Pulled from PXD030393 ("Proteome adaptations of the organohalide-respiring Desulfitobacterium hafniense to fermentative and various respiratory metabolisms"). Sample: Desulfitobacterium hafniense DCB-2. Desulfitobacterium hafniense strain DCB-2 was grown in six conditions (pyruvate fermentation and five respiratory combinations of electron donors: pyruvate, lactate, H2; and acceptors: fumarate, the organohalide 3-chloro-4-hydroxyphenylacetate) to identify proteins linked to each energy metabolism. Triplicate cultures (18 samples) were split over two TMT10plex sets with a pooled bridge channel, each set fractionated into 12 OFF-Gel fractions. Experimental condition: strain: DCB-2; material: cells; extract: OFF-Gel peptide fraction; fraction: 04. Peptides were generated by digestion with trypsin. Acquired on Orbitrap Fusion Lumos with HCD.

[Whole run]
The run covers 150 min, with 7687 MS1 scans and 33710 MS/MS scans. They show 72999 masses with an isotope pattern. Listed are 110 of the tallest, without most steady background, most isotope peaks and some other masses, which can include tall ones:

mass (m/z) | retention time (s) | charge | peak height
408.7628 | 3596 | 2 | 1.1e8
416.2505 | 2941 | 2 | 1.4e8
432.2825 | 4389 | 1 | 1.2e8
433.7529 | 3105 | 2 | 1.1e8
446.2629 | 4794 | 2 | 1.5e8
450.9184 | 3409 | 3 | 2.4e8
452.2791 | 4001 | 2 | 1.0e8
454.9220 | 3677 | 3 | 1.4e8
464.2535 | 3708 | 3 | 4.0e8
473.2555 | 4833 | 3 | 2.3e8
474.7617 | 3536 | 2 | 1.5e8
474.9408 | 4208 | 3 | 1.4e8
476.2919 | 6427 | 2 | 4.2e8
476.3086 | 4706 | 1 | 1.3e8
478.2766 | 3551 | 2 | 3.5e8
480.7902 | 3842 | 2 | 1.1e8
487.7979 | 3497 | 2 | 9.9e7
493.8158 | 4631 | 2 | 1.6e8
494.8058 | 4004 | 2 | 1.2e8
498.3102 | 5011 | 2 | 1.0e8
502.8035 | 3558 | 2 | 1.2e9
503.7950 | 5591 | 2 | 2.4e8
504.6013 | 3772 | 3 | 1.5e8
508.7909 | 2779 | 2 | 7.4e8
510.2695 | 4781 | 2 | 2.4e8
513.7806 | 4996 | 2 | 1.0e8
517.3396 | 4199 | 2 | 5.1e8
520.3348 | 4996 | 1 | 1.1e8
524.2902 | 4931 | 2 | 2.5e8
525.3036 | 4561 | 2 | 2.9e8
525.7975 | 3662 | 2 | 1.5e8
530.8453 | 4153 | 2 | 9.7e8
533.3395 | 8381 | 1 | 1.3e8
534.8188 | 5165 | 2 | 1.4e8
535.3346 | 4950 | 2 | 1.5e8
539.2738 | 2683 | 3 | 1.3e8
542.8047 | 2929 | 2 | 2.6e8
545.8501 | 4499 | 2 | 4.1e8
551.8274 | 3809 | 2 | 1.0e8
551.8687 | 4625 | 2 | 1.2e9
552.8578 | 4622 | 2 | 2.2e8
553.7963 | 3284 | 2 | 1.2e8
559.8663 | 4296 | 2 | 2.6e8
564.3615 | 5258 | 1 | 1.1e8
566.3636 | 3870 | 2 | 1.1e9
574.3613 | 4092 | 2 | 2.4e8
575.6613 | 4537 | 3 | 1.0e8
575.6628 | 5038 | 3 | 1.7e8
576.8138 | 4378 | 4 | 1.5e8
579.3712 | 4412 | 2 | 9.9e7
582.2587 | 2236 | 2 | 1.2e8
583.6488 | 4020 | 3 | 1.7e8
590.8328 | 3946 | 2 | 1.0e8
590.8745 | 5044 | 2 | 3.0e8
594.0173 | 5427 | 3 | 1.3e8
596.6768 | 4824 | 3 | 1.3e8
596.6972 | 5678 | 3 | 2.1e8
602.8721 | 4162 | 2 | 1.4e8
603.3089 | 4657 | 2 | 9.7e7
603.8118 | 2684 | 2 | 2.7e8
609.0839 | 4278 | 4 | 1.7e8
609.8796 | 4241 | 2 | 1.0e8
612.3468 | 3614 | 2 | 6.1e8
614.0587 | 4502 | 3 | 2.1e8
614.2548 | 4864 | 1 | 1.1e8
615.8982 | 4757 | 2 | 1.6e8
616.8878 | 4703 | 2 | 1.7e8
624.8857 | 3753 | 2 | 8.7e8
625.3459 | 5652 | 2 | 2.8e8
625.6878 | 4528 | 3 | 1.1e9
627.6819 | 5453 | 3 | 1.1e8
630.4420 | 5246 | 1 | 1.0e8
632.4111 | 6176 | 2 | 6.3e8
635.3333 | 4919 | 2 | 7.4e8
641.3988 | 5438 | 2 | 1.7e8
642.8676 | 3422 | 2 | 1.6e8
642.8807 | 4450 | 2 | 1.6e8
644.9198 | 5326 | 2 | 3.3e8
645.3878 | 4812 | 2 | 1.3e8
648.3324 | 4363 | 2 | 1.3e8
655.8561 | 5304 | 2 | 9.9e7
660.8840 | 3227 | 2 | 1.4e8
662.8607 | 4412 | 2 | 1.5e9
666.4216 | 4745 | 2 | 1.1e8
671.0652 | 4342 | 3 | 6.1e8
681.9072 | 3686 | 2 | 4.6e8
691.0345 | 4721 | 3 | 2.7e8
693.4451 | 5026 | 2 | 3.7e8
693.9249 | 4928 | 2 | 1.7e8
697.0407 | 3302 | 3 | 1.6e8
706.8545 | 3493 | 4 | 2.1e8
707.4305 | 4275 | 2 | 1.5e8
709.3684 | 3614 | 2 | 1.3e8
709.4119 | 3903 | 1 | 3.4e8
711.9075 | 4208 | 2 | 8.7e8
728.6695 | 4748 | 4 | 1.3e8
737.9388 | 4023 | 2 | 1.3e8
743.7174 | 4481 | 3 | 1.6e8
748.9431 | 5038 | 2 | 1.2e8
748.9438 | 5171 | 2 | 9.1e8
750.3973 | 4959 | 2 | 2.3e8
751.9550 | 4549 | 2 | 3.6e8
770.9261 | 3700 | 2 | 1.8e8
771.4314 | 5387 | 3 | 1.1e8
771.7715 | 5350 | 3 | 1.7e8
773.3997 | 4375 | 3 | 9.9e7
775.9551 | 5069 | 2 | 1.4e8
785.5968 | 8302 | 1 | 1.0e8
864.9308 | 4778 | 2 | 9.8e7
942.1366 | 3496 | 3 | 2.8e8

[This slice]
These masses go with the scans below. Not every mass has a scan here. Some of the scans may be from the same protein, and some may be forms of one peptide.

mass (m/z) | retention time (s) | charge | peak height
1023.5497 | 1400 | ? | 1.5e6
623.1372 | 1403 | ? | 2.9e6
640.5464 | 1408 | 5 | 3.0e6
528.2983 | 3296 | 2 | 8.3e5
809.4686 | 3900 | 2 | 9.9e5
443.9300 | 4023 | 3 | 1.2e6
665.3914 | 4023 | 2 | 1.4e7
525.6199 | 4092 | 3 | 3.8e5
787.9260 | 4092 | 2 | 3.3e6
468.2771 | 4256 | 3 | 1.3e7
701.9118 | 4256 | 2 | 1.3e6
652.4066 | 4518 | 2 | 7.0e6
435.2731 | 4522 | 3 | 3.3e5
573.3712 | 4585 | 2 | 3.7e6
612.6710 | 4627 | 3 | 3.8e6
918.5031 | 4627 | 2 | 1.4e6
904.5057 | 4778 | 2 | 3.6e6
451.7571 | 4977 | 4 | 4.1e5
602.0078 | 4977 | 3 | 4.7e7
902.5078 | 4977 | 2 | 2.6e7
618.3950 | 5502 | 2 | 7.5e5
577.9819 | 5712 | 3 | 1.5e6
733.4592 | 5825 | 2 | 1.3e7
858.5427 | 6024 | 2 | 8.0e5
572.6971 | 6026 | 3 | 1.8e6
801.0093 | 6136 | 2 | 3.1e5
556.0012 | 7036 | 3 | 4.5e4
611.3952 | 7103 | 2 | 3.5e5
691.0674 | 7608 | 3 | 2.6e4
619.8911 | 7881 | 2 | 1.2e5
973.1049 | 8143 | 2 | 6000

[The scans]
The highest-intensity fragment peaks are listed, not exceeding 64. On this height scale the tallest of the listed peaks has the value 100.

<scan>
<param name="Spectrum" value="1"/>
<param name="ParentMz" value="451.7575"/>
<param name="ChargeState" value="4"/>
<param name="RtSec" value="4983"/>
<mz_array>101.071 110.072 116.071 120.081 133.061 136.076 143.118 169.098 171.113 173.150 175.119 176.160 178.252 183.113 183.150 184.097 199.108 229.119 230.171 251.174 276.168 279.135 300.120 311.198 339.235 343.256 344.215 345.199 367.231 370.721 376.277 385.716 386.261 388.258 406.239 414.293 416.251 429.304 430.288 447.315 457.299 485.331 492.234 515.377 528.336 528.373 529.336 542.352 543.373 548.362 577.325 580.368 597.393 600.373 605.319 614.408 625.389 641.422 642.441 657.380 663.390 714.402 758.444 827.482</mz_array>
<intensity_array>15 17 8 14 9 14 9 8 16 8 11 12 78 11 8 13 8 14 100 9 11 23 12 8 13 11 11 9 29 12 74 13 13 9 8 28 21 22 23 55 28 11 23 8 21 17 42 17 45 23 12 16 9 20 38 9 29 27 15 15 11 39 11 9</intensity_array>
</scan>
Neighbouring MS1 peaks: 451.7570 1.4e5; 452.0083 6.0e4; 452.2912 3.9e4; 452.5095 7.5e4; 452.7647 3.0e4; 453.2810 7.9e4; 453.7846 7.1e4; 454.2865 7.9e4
Peak labels: 376.277 -> y1 +K[+229.1629], 447.315 -> y2 +A, 548.362 -> y3 +T, 663.390 -> y4 +D, 416.251 -> b1 +[+229.1629]-W, 529.336 -> b2 +L, 600.373 -> b3 +A, 758.444 -> b5 +TG, 429.304 -> y2-H2O, 430.288 -> y2-NH3, 388.258 -> a1, 300.120 -> int PSD, 101.071 -> Imm-Q, 230.171 -> cleaved tag
Proposed peptides:
1. [+229.1629]-WLATGAQPSDTAK[+229.1629]: 0.99

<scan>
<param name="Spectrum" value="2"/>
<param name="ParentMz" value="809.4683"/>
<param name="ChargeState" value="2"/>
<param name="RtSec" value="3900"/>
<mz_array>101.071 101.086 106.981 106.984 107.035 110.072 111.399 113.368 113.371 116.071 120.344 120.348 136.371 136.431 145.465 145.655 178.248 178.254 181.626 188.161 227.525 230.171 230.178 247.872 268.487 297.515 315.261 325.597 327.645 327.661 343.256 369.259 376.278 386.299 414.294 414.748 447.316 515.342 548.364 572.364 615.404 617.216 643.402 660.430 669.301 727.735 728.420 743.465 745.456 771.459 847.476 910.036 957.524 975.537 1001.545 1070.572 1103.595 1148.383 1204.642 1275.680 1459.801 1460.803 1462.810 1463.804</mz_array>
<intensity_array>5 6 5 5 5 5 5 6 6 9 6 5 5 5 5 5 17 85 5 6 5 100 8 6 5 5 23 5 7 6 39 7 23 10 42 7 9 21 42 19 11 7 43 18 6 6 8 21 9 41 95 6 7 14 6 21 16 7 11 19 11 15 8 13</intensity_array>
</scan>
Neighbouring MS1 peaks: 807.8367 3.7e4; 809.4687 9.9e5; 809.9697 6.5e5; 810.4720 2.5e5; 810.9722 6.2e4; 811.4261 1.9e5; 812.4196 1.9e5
Against scan 1, the neutral mass is about 186.08 Da lighter. The peaks in common include that scan's y1, y2 and y3. Moved by the same mass: that scan's b2 to 343.256 (b1 here), b3 to 414.294 (b2 here), b5 to 572.364 (b4 here).
Peak labels: 376.278 -> y1 +K[+229.1629], 447.316 -> y2 +A, 548.364 -> y3 +T, 847.476 -> y6 +PSD, 975.537 -> y7 +Q, 1103.595 -> y9 +GA, 1204.642 -> y10 +T, 1275.680 -> y11 +A, 343.256 -> b1 +[+229.1629]-L, 414.294 -> b2 +A, 515.342 -> b3 +T, 572.364 -> b4 +G, 643.402 -> b5 +A, 771.459 -> b6 +Q, 1070.572 -> b9 +PSD, 957.524 -> y7-H2O, 315.261 -> a1, 386.299 -> a2, 615.404 -> a5, 743.465 -> a6, 101.071 -> Imm-Q, 230.171 -> cleaved tag
Proposed peptides:
1. [+229.1629]-LATGAQPSDTAK[+229.1629]: 0.99

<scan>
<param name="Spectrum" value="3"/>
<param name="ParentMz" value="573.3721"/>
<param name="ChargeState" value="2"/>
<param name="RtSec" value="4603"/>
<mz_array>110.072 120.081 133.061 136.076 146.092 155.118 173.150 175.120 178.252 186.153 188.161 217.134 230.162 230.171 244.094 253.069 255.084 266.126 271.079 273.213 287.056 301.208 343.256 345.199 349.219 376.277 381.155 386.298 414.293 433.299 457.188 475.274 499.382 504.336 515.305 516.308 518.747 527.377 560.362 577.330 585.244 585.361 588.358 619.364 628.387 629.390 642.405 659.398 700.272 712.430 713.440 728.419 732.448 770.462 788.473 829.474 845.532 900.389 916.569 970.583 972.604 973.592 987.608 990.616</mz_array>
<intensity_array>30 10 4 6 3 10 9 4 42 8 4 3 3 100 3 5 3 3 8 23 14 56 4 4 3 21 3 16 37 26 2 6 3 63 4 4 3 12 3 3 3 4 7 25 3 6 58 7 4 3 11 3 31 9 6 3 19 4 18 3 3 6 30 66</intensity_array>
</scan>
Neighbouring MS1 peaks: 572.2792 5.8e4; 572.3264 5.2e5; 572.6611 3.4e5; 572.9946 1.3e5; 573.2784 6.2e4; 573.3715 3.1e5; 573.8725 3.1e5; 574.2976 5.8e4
Peak labels: 376.277 -> y1 +K[+229.1629], 433.299 -> y2 +G, 504.336 -> y3 +A, 619.364 -> y4 +D, 732.448 -> y5 +L, 845.532 -> y6 +I, 301.208 -> b1 +[+229.1629]-A, 414.293 -> b2 +I, 527.377 -> b3 +L, 642.405 -> b4 +D, 713.440 -> b5 +A, 770.462 -> b6 +G, 273.213 -> a1, 386.298 -> a2, 499.382 -> a3, 244.094 -> int DAG, 230.171 -> cleaved tag
Proposed peptides:
1. [+229.1629]-AILDAGK[+229.1629]: 0.99

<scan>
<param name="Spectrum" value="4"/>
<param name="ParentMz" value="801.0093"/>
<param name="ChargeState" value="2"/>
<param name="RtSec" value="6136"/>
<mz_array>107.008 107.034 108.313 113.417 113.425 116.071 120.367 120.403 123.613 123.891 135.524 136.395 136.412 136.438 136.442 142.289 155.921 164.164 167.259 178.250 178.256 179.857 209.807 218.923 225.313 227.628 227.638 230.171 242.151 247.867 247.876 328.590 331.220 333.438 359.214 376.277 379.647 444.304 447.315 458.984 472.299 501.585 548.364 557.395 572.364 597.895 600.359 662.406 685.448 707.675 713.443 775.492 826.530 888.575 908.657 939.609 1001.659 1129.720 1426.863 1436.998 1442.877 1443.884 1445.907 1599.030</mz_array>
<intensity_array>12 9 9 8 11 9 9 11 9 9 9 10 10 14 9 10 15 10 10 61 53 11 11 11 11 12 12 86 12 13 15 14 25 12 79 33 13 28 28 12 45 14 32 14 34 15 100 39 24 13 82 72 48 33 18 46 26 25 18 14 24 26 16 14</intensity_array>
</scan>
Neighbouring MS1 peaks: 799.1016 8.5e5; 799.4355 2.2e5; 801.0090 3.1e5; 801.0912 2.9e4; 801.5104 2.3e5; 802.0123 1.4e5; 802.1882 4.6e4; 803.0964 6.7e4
Peak labels: 376.277 -> y1 +K[+229.1629], 447.315 -> y2 +A, 548.364 -> y3 +T, 662.406 -> y4 +N, 775.492 -> y5 +L, 888.575 -> y6 +I, 1001.659 -> y7 +L, 1129.720 -> y8 +Q, 359.214 -> b1 +[+229.1629]-E, 472.299 -> b2 +I, 600.359 -> b3 +Q, 713.443 -> b4 +L, 826.530 -> b5 +I, 939.609 -> b6 +L, 331.220 -> a1, 444.304 -> a2, 572.364 -> a3, 685.448 -> a4, 242.151 -> int IQ, 230.171 -> cleaved tag
Proposed peptides:
1. [+229.1629]-EIQLILNTAK[+229.1629]: 0.99

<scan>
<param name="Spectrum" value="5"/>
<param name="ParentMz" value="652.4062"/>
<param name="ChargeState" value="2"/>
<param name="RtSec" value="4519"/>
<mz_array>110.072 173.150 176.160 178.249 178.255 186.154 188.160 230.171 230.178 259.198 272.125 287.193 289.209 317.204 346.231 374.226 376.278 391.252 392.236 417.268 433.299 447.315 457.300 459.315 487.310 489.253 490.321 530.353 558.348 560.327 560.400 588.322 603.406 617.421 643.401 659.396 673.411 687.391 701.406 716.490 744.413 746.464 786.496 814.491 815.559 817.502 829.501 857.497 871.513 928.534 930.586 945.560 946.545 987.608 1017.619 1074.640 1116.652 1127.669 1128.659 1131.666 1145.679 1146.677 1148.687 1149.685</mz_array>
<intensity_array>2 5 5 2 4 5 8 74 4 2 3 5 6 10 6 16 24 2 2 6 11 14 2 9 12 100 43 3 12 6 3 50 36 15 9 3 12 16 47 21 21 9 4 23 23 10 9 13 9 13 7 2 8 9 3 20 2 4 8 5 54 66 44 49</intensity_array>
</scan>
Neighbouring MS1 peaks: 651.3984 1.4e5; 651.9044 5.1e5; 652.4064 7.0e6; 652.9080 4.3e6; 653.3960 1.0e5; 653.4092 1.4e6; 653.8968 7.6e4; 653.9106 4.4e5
Peak labels: 376.278 -> y1 +K[+229.1629], 433.299 -> y2 +G, 490.321 -> y3 +G, 603.406 -> y4 +I, 716.490 -> y5 +I, 815.559 -> y6 +V, 930.586 -> y7 +D, 987.608 -> y8 +G, 317.204 -> b1 +[+229.1629]-S, 374.226 -> b2 +G, 489.253 -> b3 +D, 588.322 -> b4 +V, 701.406 -> b5 +I, 814.491 -> b6 +I, 871.513 -> b7 +G, 928.534 -> b8 +G, 289.209 -> a1, 346.231 -> a2, 560.327 -> a4, 673.411 -> a5, 786.496 -> a6, 643.401 -> p-H2O²⁺, 272.125 -> int GDV, 230.171 -> cleaved tag
Proposed peptides:
1. [+229.1629]-SGDVIIGGK[+229.1629]: 0.99

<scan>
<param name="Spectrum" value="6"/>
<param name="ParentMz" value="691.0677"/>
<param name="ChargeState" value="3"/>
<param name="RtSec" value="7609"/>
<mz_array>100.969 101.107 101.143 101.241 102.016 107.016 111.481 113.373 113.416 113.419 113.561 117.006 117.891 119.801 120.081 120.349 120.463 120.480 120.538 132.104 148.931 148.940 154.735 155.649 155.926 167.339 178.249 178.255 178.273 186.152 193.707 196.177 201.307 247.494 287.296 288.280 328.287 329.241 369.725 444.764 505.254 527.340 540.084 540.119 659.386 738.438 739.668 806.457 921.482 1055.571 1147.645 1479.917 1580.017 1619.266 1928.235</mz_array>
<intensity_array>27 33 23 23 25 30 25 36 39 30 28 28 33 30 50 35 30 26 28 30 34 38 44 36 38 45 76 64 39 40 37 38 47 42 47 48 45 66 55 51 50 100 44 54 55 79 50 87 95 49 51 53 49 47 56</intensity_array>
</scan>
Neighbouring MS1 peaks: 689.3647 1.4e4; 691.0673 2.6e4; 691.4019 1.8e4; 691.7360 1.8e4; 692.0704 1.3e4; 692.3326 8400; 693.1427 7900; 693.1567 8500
Peak labels: 659.386 -> y6, 806.457 -> y7 +F, 921.482 -> y8 +D, 1147.645 -> y10 +LI, 329.241 -> b1 +[+229.1629]-V, 527.340 -> b3 +PT, 738.438 -> b5 +PN, 120.081 -> Imm-F
Proposed peptides:
1. [+229.1629]-VPTPNVSLIDFVANLSR: 0.90

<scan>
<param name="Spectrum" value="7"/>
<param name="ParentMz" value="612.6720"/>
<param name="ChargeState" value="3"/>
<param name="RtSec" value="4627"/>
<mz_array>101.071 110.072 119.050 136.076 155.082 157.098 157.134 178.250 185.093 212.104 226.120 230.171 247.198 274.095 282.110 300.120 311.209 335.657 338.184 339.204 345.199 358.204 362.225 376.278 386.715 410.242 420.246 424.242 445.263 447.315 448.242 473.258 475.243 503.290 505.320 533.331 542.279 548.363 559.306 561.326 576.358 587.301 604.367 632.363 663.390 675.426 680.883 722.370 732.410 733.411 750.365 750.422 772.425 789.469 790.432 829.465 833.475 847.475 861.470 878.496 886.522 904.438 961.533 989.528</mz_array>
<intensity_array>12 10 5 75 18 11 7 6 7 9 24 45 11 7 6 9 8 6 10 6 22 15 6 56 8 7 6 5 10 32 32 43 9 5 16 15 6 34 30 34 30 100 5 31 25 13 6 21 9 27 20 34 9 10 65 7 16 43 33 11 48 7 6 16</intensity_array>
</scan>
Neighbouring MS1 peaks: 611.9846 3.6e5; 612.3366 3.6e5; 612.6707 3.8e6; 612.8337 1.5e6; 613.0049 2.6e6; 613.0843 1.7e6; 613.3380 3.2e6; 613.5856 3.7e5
Compared with scan 1, this peptide measures about 31.99 Da heavier. The peaks in common include scan 1's y1, y2, y3 and y4. Moved by the same mass: scan 1's b1 to 448.242, b2 to 561.326, b3 to 632.363, b5 to 790.432.
Peak labels: 376.278 -> y1 +K[+229.1629], 447.315 -> y2 +A, 548.363 -> y3 +T, 663.390 -> y4 +D, 750.422 -> y5 +S, 847.475 -> y6 +P, 424.242 -> y6²⁺, 448.242 -> b1 +[+229.1629]-W[+31.9898], 561.326 -> b2 +L, 632.363 -> b3 +A, 733.411 -> b4 +T, 790.432 -> b5 +G, 861.470 -> b6 +A, 989.528 -> b7 +Q, 732.410 -> y5-H2O, 829.465 -> y6-H2O, 772.425 -> b5-H2O, 420.246 -> a1, 533.331 -> a2, 604.367 -> a3, 833.475 -> a6, 961.533 -> a7, 157.098 -> int PS-CO, 185.093 -> int PS, 226.120 -> int QP, 282.110 -> int PSD-H2O, 300.120 -> int PSD, 101.071 -> Imm-Q, 230.171 -> cleaved tag
Proposed peptides:
1. [+229.1629]-W[+31.9898]LATGAQPSDTAK[+229.1629]: 0.90

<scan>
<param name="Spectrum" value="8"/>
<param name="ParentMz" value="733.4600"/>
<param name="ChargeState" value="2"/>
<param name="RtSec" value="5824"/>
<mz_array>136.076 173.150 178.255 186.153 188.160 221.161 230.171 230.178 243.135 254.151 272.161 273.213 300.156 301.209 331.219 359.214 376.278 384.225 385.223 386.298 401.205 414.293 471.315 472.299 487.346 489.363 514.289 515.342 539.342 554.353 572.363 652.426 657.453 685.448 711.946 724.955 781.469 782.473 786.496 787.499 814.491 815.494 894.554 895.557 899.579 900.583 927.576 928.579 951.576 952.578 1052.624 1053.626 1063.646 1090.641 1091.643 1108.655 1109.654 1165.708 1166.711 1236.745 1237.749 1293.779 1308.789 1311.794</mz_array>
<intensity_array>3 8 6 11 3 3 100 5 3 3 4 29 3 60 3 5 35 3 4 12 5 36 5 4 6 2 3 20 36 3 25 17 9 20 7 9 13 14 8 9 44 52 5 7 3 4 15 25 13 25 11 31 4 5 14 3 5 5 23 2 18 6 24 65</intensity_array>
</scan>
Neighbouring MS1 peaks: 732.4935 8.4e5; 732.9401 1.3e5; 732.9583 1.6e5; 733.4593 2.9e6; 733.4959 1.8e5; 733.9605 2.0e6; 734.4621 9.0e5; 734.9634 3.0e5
Peak labels: 376.278 -> y1 +K[+229.1629], 539.342 -> y2 +Y, 652.426 -> y3 +I, 781.469 -> y4 +E, 894.554 -> y5 +L, 951.576 -> y6 +G, 1052.624 -> y7 +T, 1165.708 -> y8 +L, 301.209 -> b1 +[+229.1629]-A, 414.293 -> b2 +L, 515.342 -> b3 +T, 572.363 -> b4 +G, 685.448 -> b5 +L, 814.491 -> b6 +E, 927.576 -> b7 +I, 1090.641 -> b8 +Y, 554.353 -> b4-H2O, 273.213 -> a1, 386.298 -> a2, 487.346 -> a3, 657.453 -> a5, 786.496 -> a6, 899.579 -> a7, 243.135 -> int LE, 254.151 -> int LTG-H2O, 272.161 -> int LTG, 300.156 -> int GLE, 401.205 -> int TGLE, 136.076 -> Imm-Y, 230.171 -> cleaved tag, 787.499 -> a6 13C
Proposed peptides:
1. [+229.1629]-ALTGLEIYK[+229.1629]: 0.99

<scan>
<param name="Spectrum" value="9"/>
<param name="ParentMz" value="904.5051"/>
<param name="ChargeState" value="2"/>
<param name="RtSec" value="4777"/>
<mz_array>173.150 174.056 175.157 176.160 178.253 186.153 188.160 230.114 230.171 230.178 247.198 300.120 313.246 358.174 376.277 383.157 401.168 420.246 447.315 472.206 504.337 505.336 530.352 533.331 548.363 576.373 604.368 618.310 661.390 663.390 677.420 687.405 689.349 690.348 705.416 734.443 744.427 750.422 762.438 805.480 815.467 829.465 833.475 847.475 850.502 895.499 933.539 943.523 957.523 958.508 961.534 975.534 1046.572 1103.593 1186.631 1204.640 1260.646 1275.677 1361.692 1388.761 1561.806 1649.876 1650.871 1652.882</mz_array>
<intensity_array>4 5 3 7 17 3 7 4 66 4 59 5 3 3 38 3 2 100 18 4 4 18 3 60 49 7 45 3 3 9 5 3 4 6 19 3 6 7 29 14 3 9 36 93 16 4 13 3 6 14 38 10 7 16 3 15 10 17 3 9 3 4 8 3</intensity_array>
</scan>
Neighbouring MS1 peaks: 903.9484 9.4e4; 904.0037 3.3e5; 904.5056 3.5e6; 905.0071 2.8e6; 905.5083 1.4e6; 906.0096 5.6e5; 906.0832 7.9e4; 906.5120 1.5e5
Against scan 1, this peptide measures about 3.99 Da heavier. Shared peaks include scan 1's y1, y2, y3 and y4. Shifted by that mass: scan 1's b1 to 420.246, b2 to 533.331, b3 to 604.368, b5 to 762.438.
Peak labels: 376.277 -> y1 +K[+229.1629], 447.315 -> y2 +A, 548.363 -> y3 +T, 663.390 -> y4 +D, 750.422 -> y5 +S, 847.475 -> y6 +P, 975.534 -> y7 +Q, 1046.572 -> y8 +A, 1103.593 -> y9 +G, 1204.640 -> y10 +T, 1275.677 -> y11 +A, 1388.761 -> y12 +L, 420.246 -> b1 +[+229.1629]-W[+3.9949], 533.331 -> b2 +L, 604.368 -> b3 +A, 705.416 -> b4 +T, 762.438 -> b5 +G, 833.475 -> b6 +A, 961.534 -> b7 +Q, 1260.646 -> b10 +PSD, 1361.692 -> b11 +T, 530.352 -> y3-H2O, 829.465 -> y6-H2O, 957.523 -> y7-H2O, 958.508 -> y7-NH3, 1186.631 -> y10-H2O, 687.405 -> b4-H2O, 744.427 -> b5-H2O, 815.467 -> b6-H2O, 943.523 -> b7-H2O, 505.336 -> a2, 576.373 -> a3, 677.420 -> a4, 734.443 -> a5, 805.480 -> a6, 933.539 -> a7, 895.499 -> p-H2O²⁺, 230.114 -> int ATG, 300.120 -> int PSD, 358.174 -> int TGAQ, 401.168 -> int PSDT, 472.206 -> int PSDTA, 230.171 -> cleaved tag
Proposed peptides:
1. [+229.1629]-W[+3.9949]LATGAQPSDTAK[+229.1629]: 0.90

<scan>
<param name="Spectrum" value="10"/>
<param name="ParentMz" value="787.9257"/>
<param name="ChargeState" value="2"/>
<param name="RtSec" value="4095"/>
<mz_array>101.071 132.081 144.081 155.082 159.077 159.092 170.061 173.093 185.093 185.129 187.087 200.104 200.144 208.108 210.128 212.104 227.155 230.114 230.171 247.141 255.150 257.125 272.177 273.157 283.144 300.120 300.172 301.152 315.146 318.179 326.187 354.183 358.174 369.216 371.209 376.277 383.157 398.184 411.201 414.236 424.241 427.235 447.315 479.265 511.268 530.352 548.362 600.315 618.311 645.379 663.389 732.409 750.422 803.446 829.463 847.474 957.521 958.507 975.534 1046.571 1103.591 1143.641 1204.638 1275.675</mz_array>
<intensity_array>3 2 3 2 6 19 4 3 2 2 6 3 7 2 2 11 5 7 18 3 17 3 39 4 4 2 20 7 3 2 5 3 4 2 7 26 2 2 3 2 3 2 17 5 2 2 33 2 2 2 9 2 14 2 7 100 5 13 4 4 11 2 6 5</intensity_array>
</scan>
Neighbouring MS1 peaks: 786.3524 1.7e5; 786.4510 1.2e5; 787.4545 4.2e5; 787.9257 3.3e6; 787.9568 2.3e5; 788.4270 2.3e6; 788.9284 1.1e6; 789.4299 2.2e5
Relative to scan 1, the neutral mass is about 229.16 Da lighter. Shared peaks include scan 1's y1, y2, y3 and y4. Moved by the same mass: that scan's b2 to 300.172, b3 to 371.209.
Peak labels: 376.277 -> y1 +K[+229.1629], 447.315 -> y2 +A, 548.362 -> y3 +T, 663.389 -> y4 +D, 750.422 -> y5 +S, 847.474 -> y6 +P, 424.241 -> y6²⁺, 975.534 -> y7 +Q, 1046.571 -> y8 +A, 1103.591 -> y9 +G, 1204.638 -> y10 +T, 1275.675 -> y11 +A, 300.172 -> b2 +WL, 371.209 -> b3 +A, 600.315 -> b6 +TGA, 530.352 -> y3-H2O, 645.379 -> y4-H2O, 732.409 -> y5-H2O, 829.463 -> y6-H2O, 957.521 -> y7-H2O, 958.507 -> y7-NH3, 479.265 -> y7-H2O²⁺, 511.268 -> b5-H2O, 272.177 -> a2, 155.082 -> int AT-H2O, 159.077 -> int TG, 173.093 -> int AT, 185.093 -> int PS, 185.129 -> int LA, 200.104 -> int AQ, 212.104 -> int ATG-H2O, 230.114 -> int ATG, 257.125 -> int GAQ, 300.120 -> int PSD, 301.152 -> int ATGA, 358.174 -> int TGAQ, 101.071 -> Imm-Q, 159.092 -> Imm-W, 230.171 -> cleaved tag
Proposed peptides:
1. WLATGAQPSDTAK[+229.1629]: 0.99

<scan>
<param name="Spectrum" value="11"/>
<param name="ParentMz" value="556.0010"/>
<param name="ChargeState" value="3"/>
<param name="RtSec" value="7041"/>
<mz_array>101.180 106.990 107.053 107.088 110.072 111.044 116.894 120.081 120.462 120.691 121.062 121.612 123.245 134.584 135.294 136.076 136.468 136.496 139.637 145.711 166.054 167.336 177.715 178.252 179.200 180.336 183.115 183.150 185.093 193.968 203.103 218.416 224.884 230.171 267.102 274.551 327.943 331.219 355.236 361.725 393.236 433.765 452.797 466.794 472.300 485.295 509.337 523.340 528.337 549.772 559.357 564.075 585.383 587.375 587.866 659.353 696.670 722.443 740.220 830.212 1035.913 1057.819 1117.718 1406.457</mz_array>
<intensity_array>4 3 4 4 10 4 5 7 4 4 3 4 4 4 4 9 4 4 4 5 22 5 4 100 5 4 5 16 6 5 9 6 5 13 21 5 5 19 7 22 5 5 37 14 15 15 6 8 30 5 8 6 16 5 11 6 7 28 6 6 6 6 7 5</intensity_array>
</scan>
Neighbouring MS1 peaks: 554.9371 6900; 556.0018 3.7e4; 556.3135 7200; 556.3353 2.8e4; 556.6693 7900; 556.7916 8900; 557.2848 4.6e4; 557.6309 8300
Peak labels: 166.054 -> y1 +M[+15.9949], 267.102 -> y2 +T, 472.300 -> b2 +[+229.1629]-LE, 585.383 -> b3 +I, 722.443 -> b4 +H, 361.725 -> b4²⁺, 466.794 -> b6²⁺ +PI, 523.340 -> b7²⁺ +L, 203.103 -> y2-CH4SO, 355.236 -> int ILAG, 110.072 -> Imm-H, 230.171 -> cleaved tag
Proposed peptides:
1. [+229.1629]-LEIHPILAGIITM[+15.9949]: 0.99

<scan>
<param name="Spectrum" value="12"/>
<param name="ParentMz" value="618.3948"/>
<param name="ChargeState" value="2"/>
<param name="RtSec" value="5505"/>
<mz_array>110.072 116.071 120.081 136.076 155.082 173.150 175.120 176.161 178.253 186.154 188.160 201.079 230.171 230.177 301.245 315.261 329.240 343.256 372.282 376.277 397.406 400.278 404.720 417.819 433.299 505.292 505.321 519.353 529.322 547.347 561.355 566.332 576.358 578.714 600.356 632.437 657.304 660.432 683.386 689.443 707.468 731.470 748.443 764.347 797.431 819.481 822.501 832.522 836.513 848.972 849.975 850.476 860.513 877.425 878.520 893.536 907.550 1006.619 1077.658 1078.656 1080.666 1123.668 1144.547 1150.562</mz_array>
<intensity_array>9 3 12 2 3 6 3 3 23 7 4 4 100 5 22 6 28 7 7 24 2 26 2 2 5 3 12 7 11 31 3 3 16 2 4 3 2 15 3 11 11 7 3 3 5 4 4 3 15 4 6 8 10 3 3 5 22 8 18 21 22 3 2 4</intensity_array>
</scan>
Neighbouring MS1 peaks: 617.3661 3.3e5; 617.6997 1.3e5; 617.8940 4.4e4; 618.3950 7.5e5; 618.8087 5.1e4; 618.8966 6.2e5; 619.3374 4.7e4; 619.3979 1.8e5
Peak labels: 376.277 -> y1 +K[+229.1629], 505.321 -> y2 +E, 576.358 -> y3 +A, 689.443 -> y4 +L, 836.513 -> y5 +F, 907.550 -> y6 +A, 329.240 -> b1 +[+229.1629]-V, 400.278 -> b2 +A, 547.347 -> b3 +F, 660.432 -> b4 +L, 731.470 -> b5 +A, 860.513 -> b6 +E, 819.481 -> y5-NH3, 301.245 -> a1, 372.282 -> a2, 519.353 -> a3, 632.437 -> a4, 832.522 -> a6, 120.081 -> Imm-F, 230.171 -> cleaved tag
Proposed peptides:
1. [+229.1629]-VAFLAEK[+229.1629]: 0.99

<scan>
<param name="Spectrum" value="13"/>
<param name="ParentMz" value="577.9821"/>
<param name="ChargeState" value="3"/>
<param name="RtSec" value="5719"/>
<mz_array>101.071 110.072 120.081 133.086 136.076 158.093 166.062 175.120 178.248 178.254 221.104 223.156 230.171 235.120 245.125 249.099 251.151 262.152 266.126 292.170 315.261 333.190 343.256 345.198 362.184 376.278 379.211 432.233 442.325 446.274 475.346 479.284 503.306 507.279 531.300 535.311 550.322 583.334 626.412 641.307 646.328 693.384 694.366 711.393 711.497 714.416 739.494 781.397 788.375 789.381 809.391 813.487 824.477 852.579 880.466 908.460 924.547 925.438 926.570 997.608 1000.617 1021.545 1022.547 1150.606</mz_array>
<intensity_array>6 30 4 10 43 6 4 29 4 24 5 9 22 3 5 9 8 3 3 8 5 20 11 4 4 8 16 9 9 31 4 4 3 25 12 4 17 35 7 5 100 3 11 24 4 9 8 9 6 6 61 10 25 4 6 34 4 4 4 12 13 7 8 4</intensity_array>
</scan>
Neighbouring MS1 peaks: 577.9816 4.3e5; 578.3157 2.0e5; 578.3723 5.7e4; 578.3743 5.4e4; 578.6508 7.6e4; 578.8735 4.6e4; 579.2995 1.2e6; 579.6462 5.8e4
Peak labels: 175.120 -> y1 +R, 262.152 -> y2 +S, 333.190 -> y3 +A, 446.274 -> y4 +I, 583.334 -> y5 +H, 292.170 -> y5²⁺, 711.393 -> y6 +Q, 824.477 -> y7 +L, 345.198 -> b1 +[+229.1629]-D, 432.233 -> b2 +S, 531.300 -> b3 +V, 646.328 -> b4 +D, 809.391 -> b5 +Y, 908.460 -> b6 +V, 1021.545 -> b7 +L, 158.093 -> y1-NH3, 245.125 -> y2-NH3, 693.384 -> y6-H2O, 503.306 -> a3, 781.397 -> a5, 880.466 -> a6, 223.156 -> int HI-CO, 251.151 -> int HI, 266.126 -> int QH, 379.211 -> int LQH, 101.071 -> Imm-Q, 110.072 -> Imm-H, 136.076 -> Imm-Y, 230.171 -> cleaved tag, 1022.547 -> b7 13C
Proposed peptides:
1. [+229.1629]-DSVDYVLQHIASR: 0.99

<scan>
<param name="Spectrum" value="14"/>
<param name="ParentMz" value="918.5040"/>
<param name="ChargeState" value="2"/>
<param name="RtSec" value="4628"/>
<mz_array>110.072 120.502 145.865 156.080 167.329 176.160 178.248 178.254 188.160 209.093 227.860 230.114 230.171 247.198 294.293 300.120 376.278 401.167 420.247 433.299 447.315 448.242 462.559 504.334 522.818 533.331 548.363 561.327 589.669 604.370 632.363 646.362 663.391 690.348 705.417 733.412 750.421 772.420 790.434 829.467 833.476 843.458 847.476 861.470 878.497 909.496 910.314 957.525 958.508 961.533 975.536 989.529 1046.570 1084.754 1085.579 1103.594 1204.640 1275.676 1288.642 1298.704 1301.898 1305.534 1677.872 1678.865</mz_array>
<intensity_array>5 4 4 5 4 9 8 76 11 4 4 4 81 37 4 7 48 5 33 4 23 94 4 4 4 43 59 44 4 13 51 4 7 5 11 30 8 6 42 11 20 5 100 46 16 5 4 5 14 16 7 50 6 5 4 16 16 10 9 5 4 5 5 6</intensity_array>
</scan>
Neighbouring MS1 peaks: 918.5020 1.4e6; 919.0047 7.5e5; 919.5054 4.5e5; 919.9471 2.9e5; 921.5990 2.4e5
Same neutral mass as scan 7, in a different charge state and at about the same time. Shared peaks include that scan's b6, b7, y1, y2, y3, y4, y5 and y6.
Peak labels: 376.278 -> y1 +K[+229.1629], 447.315 -> y2 +A, 548.363 -> y3 +T, 663.391 -> y4 +D, 750.421 -> y5 +S, 847.476 -> y6 +P, 975.536 -> y7 +Q, 1046.570 -> y8 +A, 1103.594 -> y9 +G, 1204.640 -> y10 +T, 1275.676 -> y11 +A, 448.242 -> b1 +[+229.1629]-W[+31.9898], 561.327 -> b2 +L, 632.363 -> b3 +A, 733.412 -> b4 +T, 790.434 -> b5 +G, 861.470 -> b6 +A, 989.529 -> b7 +Q, 1288.642 -> b10 +PSD, 646.362 -> y4-NH3, 829.467 -> y6-H2O, 957.525 -> y7-H2O, 958.508 -> y7-NH3, 1085.579 -> y9-H2O, 772.420 -> b5-H2O, 843.458 -> b6-H2O, 420.247 -> a1, 533.331 -> a2, 604.370 -> a3, 705.417 -> a4, 833.476 -> a6, 961.533 -> a7, 909.496 -> p-H2O²⁺, 230.114 -> int ATG, 300.120 -> int PSD, 401.167 -> int PSDT, 230.171 -> cleaved tag
Proposed peptides:
1. [+229.1629]-W[+31.9898]LATGAQPSDTAK[+229.1629]: 0.90

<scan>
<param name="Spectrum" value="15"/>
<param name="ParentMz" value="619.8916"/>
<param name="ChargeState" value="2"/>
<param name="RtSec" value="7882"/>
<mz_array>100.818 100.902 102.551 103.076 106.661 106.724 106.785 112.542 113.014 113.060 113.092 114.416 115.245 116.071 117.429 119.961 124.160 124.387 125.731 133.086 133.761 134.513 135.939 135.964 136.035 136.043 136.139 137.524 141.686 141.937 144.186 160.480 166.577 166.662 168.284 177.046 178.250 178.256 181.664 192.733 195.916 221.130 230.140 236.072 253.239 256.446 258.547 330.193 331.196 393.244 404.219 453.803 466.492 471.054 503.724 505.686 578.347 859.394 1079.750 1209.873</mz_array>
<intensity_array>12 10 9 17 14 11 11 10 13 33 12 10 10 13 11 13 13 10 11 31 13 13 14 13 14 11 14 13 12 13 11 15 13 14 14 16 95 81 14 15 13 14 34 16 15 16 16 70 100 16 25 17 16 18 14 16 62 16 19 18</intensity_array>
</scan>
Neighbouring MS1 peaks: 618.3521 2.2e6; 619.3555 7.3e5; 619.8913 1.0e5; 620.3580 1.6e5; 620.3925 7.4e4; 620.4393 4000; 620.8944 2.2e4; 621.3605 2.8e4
Peak labels: nothing assigned
Proposed peptides: unassigned

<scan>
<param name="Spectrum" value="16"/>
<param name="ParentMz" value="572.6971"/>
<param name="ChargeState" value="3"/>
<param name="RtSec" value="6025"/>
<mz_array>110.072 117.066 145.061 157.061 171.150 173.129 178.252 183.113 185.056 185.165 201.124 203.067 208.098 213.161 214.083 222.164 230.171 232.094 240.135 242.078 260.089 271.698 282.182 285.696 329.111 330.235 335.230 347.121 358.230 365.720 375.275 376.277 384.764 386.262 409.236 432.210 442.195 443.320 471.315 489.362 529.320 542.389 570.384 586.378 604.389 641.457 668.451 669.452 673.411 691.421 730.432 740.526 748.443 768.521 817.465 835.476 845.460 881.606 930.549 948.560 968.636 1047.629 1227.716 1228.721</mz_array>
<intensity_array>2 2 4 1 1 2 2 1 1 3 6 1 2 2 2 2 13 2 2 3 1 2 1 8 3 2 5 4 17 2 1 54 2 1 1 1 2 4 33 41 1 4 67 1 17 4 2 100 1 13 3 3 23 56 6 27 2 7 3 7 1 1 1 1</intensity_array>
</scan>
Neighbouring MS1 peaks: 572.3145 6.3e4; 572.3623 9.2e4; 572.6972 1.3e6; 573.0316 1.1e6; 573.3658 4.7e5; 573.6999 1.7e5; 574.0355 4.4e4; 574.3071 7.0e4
Peak labels: 376.277 -> y1 +K[+229.1629], 489.362 -> y2 +I, 604.389 -> y3 +D, 691.421 -> y4 +S, 748.443 -> y5 +G, 835.476 -> y6 +S, 948.560 -> y7 +L, 1047.629 -> y8 +V, 358.230 -> b1 +[+229.1629]-Q, 471.315 -> b2 +I, 570.384 -> b3 +V, 669.452 -> b4 +V, 768.521 -> b5 +V, 881.606 -> b6 +L, 968.636 -> b7 +S, 1227.716 -> b10 +GSD, 586.378 -> y3-H2O, 673.411 -> y4-H2O, 730.432 -> y5-H2O, 365.720 -> y5-H2O²⁺, 817.465 -> y6-H2O, 409.236 -> y6-H2O²⁺, 930.549 -> y7-H2O, 330.235 -> a1, 443.320 -> a2, 542.389 -> a3, 641.457 -> a4, 740.526 -> a5, 117.066 -> int SG-CO, 145.061 -> int SG, 173.129 -> int LS-CO, 183.113 -> int LS-H2O, 185.056 -> int SD-H2O, 185.165 -> int IV-CO, 201.124 -> int LS, 203.067 -> int SD, 213.161 -> int IV, 214.083 -> int SGS-H2O, 232.094 -> int SGS, 242.078 -> int GSD-H2O, 260.089 -> int GSD, 347.121 -> int SGSD, 230.171 -> cleaved tag, 1228.721 -> b10 13C
Proposed peptides:
1. [+229.1629]-QIVVVLSGSDIK[+229.1629]: 0.99

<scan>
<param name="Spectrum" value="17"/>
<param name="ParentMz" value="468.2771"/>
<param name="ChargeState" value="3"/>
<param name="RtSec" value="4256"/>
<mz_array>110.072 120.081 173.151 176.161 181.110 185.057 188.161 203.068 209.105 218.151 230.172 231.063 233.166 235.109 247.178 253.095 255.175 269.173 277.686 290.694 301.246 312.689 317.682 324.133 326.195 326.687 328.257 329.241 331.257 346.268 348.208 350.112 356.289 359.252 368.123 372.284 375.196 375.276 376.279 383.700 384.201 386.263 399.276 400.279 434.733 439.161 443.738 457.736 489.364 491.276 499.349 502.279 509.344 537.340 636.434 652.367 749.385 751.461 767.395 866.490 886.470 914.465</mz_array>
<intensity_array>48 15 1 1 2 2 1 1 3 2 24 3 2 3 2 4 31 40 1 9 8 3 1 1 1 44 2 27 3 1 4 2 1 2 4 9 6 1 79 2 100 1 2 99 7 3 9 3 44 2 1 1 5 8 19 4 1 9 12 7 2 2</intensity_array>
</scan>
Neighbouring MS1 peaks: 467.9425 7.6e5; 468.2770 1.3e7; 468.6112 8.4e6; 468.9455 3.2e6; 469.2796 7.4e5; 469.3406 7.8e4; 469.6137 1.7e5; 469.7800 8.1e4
Peak labels: 376.279 -> y1 +K[+229.1629], 489.364 -> y2 +I, 636.434 -> y3 +F, 751.461 -> y4 +D, 866.490 -> y5 +D, 502.279 -> y6²⁺ +H, 329.241 -> b1 +[+229.1629]-V, 400.279 -> b2 +A, 537.340 -> b3 +H, 269.173 -> b3²⁺, 652.367 -> b4 +D, 326.687 -> b4²⁺, 767.395 -> b5 +D, 384.201 -> b5²⁺, 914.465 -> b6 +F, 457.736 -> b6²⁺, 359.252 -> y1-NH3, 317.682 -> b4-H2O²⁺, 749.385 -> b5-H2O, 375.196 -> b5-H2O²⁺, 301.246 -> a1, 372.284 -> a2, 509.344 -> a3, 886.470 -> a6, 181.110 -> int AH-CO, 203.068 -> int DD-CO, 209.105 -> int AH, 231.063 -> int DD, 253.095 -> int HD, 324.133 -> int AHD, 368.123 -> int HDD, 439.161 -> int AHDD, 110.072 -> Imm-H, 120.081 -> Imm-F, 230.172 -> cleaved tag
Proposed peptides:
1. [+229.1629]-VAHDDFIK[+229.1629]: 0.99

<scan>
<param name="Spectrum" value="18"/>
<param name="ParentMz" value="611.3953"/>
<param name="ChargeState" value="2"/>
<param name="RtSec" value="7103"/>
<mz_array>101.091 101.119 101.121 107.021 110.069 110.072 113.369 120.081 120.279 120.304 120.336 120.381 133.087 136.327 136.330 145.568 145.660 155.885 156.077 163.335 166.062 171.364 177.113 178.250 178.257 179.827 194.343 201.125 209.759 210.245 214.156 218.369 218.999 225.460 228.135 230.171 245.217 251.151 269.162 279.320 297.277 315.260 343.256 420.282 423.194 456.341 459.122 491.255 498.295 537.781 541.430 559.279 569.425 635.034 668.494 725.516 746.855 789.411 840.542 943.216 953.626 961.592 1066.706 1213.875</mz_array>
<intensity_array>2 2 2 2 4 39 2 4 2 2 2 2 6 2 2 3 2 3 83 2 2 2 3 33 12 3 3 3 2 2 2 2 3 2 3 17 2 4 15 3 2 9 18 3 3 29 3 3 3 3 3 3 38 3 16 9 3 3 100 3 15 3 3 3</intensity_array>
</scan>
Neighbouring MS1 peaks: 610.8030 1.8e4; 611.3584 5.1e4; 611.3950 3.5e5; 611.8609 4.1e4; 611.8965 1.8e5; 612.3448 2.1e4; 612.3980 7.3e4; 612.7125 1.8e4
Peak labels: 156.077 -> y1 +H, 269.162 -> y2 +L, 343.256 -> b1 +[+229.1629]-I, 456.341 -> b2 +L, 569.425 -> b3 +L, 668.494 -> b4 +V, 725.516 -> b5 +G, 840.542 -> b6 +D, 953.626 -> b7 +I, 1066.706 -> b8 +L, 251.151 -> y2-H2O, 315.260 -> a1, 541.430 -> a3, 110.072 -> Imm-H, 230.171 -> cleaved tag
Proposed peptides:
1. [+229.1629]-ILLVGDILH: 0.99

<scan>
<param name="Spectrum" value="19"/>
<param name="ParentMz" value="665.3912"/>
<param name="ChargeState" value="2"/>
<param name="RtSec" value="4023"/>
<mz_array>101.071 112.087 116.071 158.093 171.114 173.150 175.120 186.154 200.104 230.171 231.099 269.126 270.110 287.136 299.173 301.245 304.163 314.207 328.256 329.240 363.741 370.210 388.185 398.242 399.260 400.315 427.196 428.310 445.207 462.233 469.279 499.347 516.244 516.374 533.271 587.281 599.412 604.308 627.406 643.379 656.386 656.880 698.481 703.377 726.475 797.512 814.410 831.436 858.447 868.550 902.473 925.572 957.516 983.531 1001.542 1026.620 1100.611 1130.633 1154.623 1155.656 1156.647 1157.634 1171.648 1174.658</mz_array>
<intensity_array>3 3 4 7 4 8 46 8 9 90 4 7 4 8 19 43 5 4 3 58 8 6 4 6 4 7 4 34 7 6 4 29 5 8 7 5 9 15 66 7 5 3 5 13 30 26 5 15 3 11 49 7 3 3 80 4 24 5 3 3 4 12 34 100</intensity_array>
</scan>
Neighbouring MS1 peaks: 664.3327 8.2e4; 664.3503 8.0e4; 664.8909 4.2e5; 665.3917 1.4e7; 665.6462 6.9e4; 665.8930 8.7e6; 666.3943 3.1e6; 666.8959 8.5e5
Peak labels: 175.120 -> y1 +R, 304.163 -> y2 +E, 462.233 -> y4 +GT, 533.271 -> y5 +A, 604.308 -> y6 +A, 703.377 -> y7 +V, 831.436 -> y8 +Q, 902.473 -> y9 +A, 1001.542 -> y10 +V, 329.240 -> b1 +[+229.1629]-V, 428.310 -> b2 +V, 499.347 -> b3 +A, 627.406 -> b4 +Q, 726.475 -> b5 +V, 797.512 -> b6 +A, 868.550 -> b7 +A, 925.572 -> b8 +G, 1026.620 -> b9 +T, 1155.656 -> b10 +E, 158.093 -> y1-NH3, 287.136 -> y2-NH3, 388.185 -> y3-NH3, 445.207 -> y4-NH3, 516.244 -> y5-NH3, 587.281 -> y6-NH3, 814.410 -> y8-NH3, 983.531 -> y10-H2O, 301.245 -> a1, 400.315 -> a2, 599.412 -> a4, 698.481 -> a5, 656.386 -> p-H2O²⁺, 656.880 -> p-NH3²⁺, 171.114 -> int VA, 200.104 -> int AQ, 231.099 -> int TE, 299.173 -> int VAQ, 370.210 -> int AQVA, 398.242 -> int VAQV, 101.071 -> Imm-Q, 112.087 -> Imm-R-NH3, 230.171 -> cleaved tag
Proposed peptides:
1. [+229.1629]-VVAQVAAGTER: 0.99

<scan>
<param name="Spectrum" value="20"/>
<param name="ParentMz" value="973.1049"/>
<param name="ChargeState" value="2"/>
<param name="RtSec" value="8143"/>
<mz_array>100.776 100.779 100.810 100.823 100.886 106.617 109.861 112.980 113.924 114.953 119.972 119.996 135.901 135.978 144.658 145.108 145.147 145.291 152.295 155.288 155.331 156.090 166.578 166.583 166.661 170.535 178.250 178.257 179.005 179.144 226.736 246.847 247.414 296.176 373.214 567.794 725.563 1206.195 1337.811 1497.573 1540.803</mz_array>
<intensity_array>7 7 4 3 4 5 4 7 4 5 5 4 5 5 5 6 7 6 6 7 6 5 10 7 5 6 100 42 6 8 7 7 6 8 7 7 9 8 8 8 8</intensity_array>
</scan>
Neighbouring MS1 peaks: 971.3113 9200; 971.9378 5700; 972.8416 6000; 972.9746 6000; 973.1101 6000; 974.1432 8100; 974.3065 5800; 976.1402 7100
Peak labels: nothing assigned
Proposed peptides: no reliable match

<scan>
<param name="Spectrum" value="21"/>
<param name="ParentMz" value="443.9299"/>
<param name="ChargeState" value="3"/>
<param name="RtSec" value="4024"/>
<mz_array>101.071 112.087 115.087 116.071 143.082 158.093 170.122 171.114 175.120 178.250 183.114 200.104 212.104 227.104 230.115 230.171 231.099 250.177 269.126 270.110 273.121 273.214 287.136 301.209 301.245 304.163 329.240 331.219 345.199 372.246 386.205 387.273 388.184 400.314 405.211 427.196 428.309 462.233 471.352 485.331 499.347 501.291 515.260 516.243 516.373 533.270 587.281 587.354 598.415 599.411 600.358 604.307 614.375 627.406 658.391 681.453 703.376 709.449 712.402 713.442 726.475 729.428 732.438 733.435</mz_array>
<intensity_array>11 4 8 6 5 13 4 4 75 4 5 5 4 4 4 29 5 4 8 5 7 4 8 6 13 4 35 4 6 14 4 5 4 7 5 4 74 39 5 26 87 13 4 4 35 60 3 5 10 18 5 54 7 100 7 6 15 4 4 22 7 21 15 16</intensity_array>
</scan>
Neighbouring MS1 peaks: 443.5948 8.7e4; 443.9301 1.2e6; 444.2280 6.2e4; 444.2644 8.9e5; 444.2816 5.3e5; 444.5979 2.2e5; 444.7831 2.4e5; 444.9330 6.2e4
The same neutral mass as scan 19, at another charge and at about the same time. Recurring here: that scan's b4, b5, y1, y2, y4, y5, y6 and y7.
Peak labels: 175.120 -> y1 +R, 304.163 -> y2 +E, 405.211 -> y3 +T, 462.233 -> y4 +G, 533.270 -> y5 +A, 604.307 -> y6 +A, 703.376 -> y7 +V, 329.240 -> b1 +[+229.1629]-V, 428.309 -> b2 +V, 499.347 -> b3 +A, 627.406 -> b4 +Q, 726.475 -> b5 +V, 158.093 -> y1-NH3, 287.136 -> y2-NH3, 388.184 -> y3-NH3, 515.260 -> y5-H2O, 516.243 -> y5-NH3, 587.281 -> y6-NH3, 709.449 -> b5-NH3, 301.245 -> a1, 400.314 -> a2, 471.352 -> a3, 599.411 -> a4, 115.087 -> int AA-CO, 143.082 -> int AA, 171.114 -> int VA, 200.104 -> int AQ, 212.104 -> int AGT-H2O, 230.115 -> int AGT, 231.099 -> int TE, 101.071 -> Imm-Q, 112.087 -> Imm-R-NH3, 230.171 -> cleaved tag
Proposed peptides:
1. [+229.1629]-VVAQVAAGTER: 0.99

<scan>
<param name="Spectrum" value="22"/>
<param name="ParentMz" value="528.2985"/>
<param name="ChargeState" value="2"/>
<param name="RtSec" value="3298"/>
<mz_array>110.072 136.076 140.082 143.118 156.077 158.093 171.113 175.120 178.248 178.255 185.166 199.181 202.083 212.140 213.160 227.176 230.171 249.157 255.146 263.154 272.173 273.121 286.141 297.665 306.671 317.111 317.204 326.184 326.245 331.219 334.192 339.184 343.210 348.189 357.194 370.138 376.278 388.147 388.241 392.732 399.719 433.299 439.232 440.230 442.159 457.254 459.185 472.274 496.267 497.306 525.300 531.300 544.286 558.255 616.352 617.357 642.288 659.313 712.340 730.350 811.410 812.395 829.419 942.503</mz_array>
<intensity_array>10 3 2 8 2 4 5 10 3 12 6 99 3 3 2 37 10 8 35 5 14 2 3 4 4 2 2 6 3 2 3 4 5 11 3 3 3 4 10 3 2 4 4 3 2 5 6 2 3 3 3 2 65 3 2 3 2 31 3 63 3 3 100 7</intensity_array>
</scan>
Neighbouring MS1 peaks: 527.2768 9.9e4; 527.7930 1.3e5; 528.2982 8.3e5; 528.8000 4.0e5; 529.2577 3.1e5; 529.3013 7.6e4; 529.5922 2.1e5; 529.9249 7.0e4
Peak labels: 175.120 -> y1 +R, 272.173 -> y2 +P, 343.210 -> y3 +A, 457.254 -> y4 +N, 544.286 -> y5 +S, 659.313 -> y6 +D, 730.350 -> y7 +A, 829.419 -> y8 +V, 942.503 -> y9 +I, 227.176 -> b2 +LI, 326.245 -> b3 +V, 158.093 -> y1-NH3, 255.146 -> y2-NH3, 326.184 -> y3-NH3, 440.230 -> y4-NH3, 642.288 -> y6-NH3, 712.340 -> y7-H2O, 811.410 -> y8-H2O, 812.395 -> y8-NH3, 199.181 -> a2, 143.118 -> int VA-CO, 171.113 -> int VA, 185.166 -> int IV-CO, 202.083 -> int SN, 213.160 -> int IV, 273.121 -> int SNA, 286.141 -> int VAD, 317.111 -> int DSN, 388.147 -> int ADSN
Proposed peptides:
1. LIVADSNAPR: 0.99

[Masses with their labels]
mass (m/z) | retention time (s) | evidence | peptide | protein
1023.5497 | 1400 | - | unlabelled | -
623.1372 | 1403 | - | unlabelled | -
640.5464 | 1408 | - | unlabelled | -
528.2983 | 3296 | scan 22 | LIVADSNAPR | rpsP
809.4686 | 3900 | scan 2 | [+229.1629]-LATGAQPSDTAK[+229.1629] | rpsP
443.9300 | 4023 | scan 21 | [+229.1629]-VVAQVAAGTER | CO dehydrogenase/acetyl-CoA synthase delta subunit, TIM barrel (B8FXA1)
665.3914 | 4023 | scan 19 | [+229.1629]-VVAQVAAGTER | CO dehydrogenase/acetyl-CoA synthase delta subunit, TIM barrel (B8FXA1)
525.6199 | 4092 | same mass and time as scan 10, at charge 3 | WLATGAQPSDTAK[+229.1629] | rpsP
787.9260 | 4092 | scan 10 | WLATGAQPSDTAK[+229.1629] | rpsP
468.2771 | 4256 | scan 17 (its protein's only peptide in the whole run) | [+229.1629]-VAHDDFIK[+229.1629] | Hemerythrin-like metal-binding protein (B8FZG8) (rests on one peptide)
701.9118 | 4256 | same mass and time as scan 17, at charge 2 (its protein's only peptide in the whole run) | [+229.1629]-VAHDDFIK[+229.1629] | Hemerythrin-like metal-binding protein (B8FZG8) (rests on one peptide)
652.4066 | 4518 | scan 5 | [+229.1629]-SGDVIIGGK[+229.1629] | leuD
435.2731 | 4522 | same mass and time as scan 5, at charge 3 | [+229.1629]-SGDVIIGGK[+229.1629] | leuD
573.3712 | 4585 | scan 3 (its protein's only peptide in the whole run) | [+229.1629]-AILDAGK[+229.1629] | TRAP dicarboxylate transporter, DctP subunit (B8FXN3) (rests on one peptide)
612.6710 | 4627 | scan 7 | [+229.1629]-W[+31.9898]LATGAQPSDTAK[+229.1629] | rpsP
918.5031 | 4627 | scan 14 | [+229.1629]-W[+31.9898]LATGAQPSDTAK[+229.1629] | rpsP
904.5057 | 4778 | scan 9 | [+229.1629]-W[+3.9949]LATGAQPSDTAK[+229.1629] | rpsP
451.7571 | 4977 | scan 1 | [+229.1629]-WLATGAQPSDTAK[+229.1629] | rpsP
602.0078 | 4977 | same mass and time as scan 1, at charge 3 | [+229.1629]-WLATGAQPSDTAK[+229.1629] | rpsP
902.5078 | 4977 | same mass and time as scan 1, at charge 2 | [+229.1629]-WLATGAQPSDTAK[+229.1629] | rpsP
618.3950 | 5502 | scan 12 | [+229.1629]-VAFLAEK[+229.1629] | Glyceraldehyde-3-phosphate dehydrogenase (B8FWG9)
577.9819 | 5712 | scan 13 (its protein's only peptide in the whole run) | [+229.1629]-DSVDYVLQHIASR | Xylose isomerase domain protein TIM barrel (B8FT21) (rests on one peptide)
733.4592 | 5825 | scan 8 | [+229.1629]-ALTGLEIYK[+229.1629] | CO dehydrogenase/acetyl-CoA synthase delta subunit, TIM barrel (B8FXA1)
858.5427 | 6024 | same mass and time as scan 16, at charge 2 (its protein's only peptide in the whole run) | [+229.1629]-QIVVVLSGSDIK[+229.1629] | Extracellular solute-binding protein family 3 (B8FWQ3) (rests on one peptide)
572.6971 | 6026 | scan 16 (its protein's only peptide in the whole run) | [+229.1629]-QIVVVLSGSDIK[+229.1629] | Extracellular solute-binding protein family 3 (B8FWQ3) (rests on one peptide)
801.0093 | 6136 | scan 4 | [+229.1629]-EIQLILNTAK[+229.1629] | pyrB
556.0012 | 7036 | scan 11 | [+229.1629]-LEIHPILAGIITM[+15.9949] | Inner-membrane translocator (B8FR71)
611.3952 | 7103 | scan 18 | [+229.1629]-ILLVGDILH | pyrB
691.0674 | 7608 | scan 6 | [+229.1629]-VPTPNVSLIDFVANLSR | Glyceraldehyde-3-phosphate dehydrogenase (B8FWG9)
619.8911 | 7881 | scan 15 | unlabelled | -
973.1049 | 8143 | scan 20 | unlabelled | -

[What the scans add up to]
- Scans 1, 2, 7, 9, 10, 14 and 22: 3 peptides of Small ribosomal subunit protein bS16 (rpsP, B8FRL6). These scans cover residues 20-29 and 59-71 of its 88 residues.
- Scans 4 and 18: 2 peptides of Aspartate carbamoyltransferase catalytic subunit (pyrB, B8FT13). These scans cover residues 18-27 and 159-167 of its 312 residues.
- Scans 6 and 12: 2 peptides of Glyceraldehyde-3-phosphate dehydrogenase (Dhaf_2756, B8FWG9). These scans cover residues 73-79 and 235-251 of its 336 residues.
- Scans 8, 19 and 21: 2 peptides of CO dehydrogenase/acetyl-CoA synthase delta subunit, TIM barrel (Dhaf_2796, B8FXA1). These scans cover residues 2-10 and 143-153 of its 440 residues.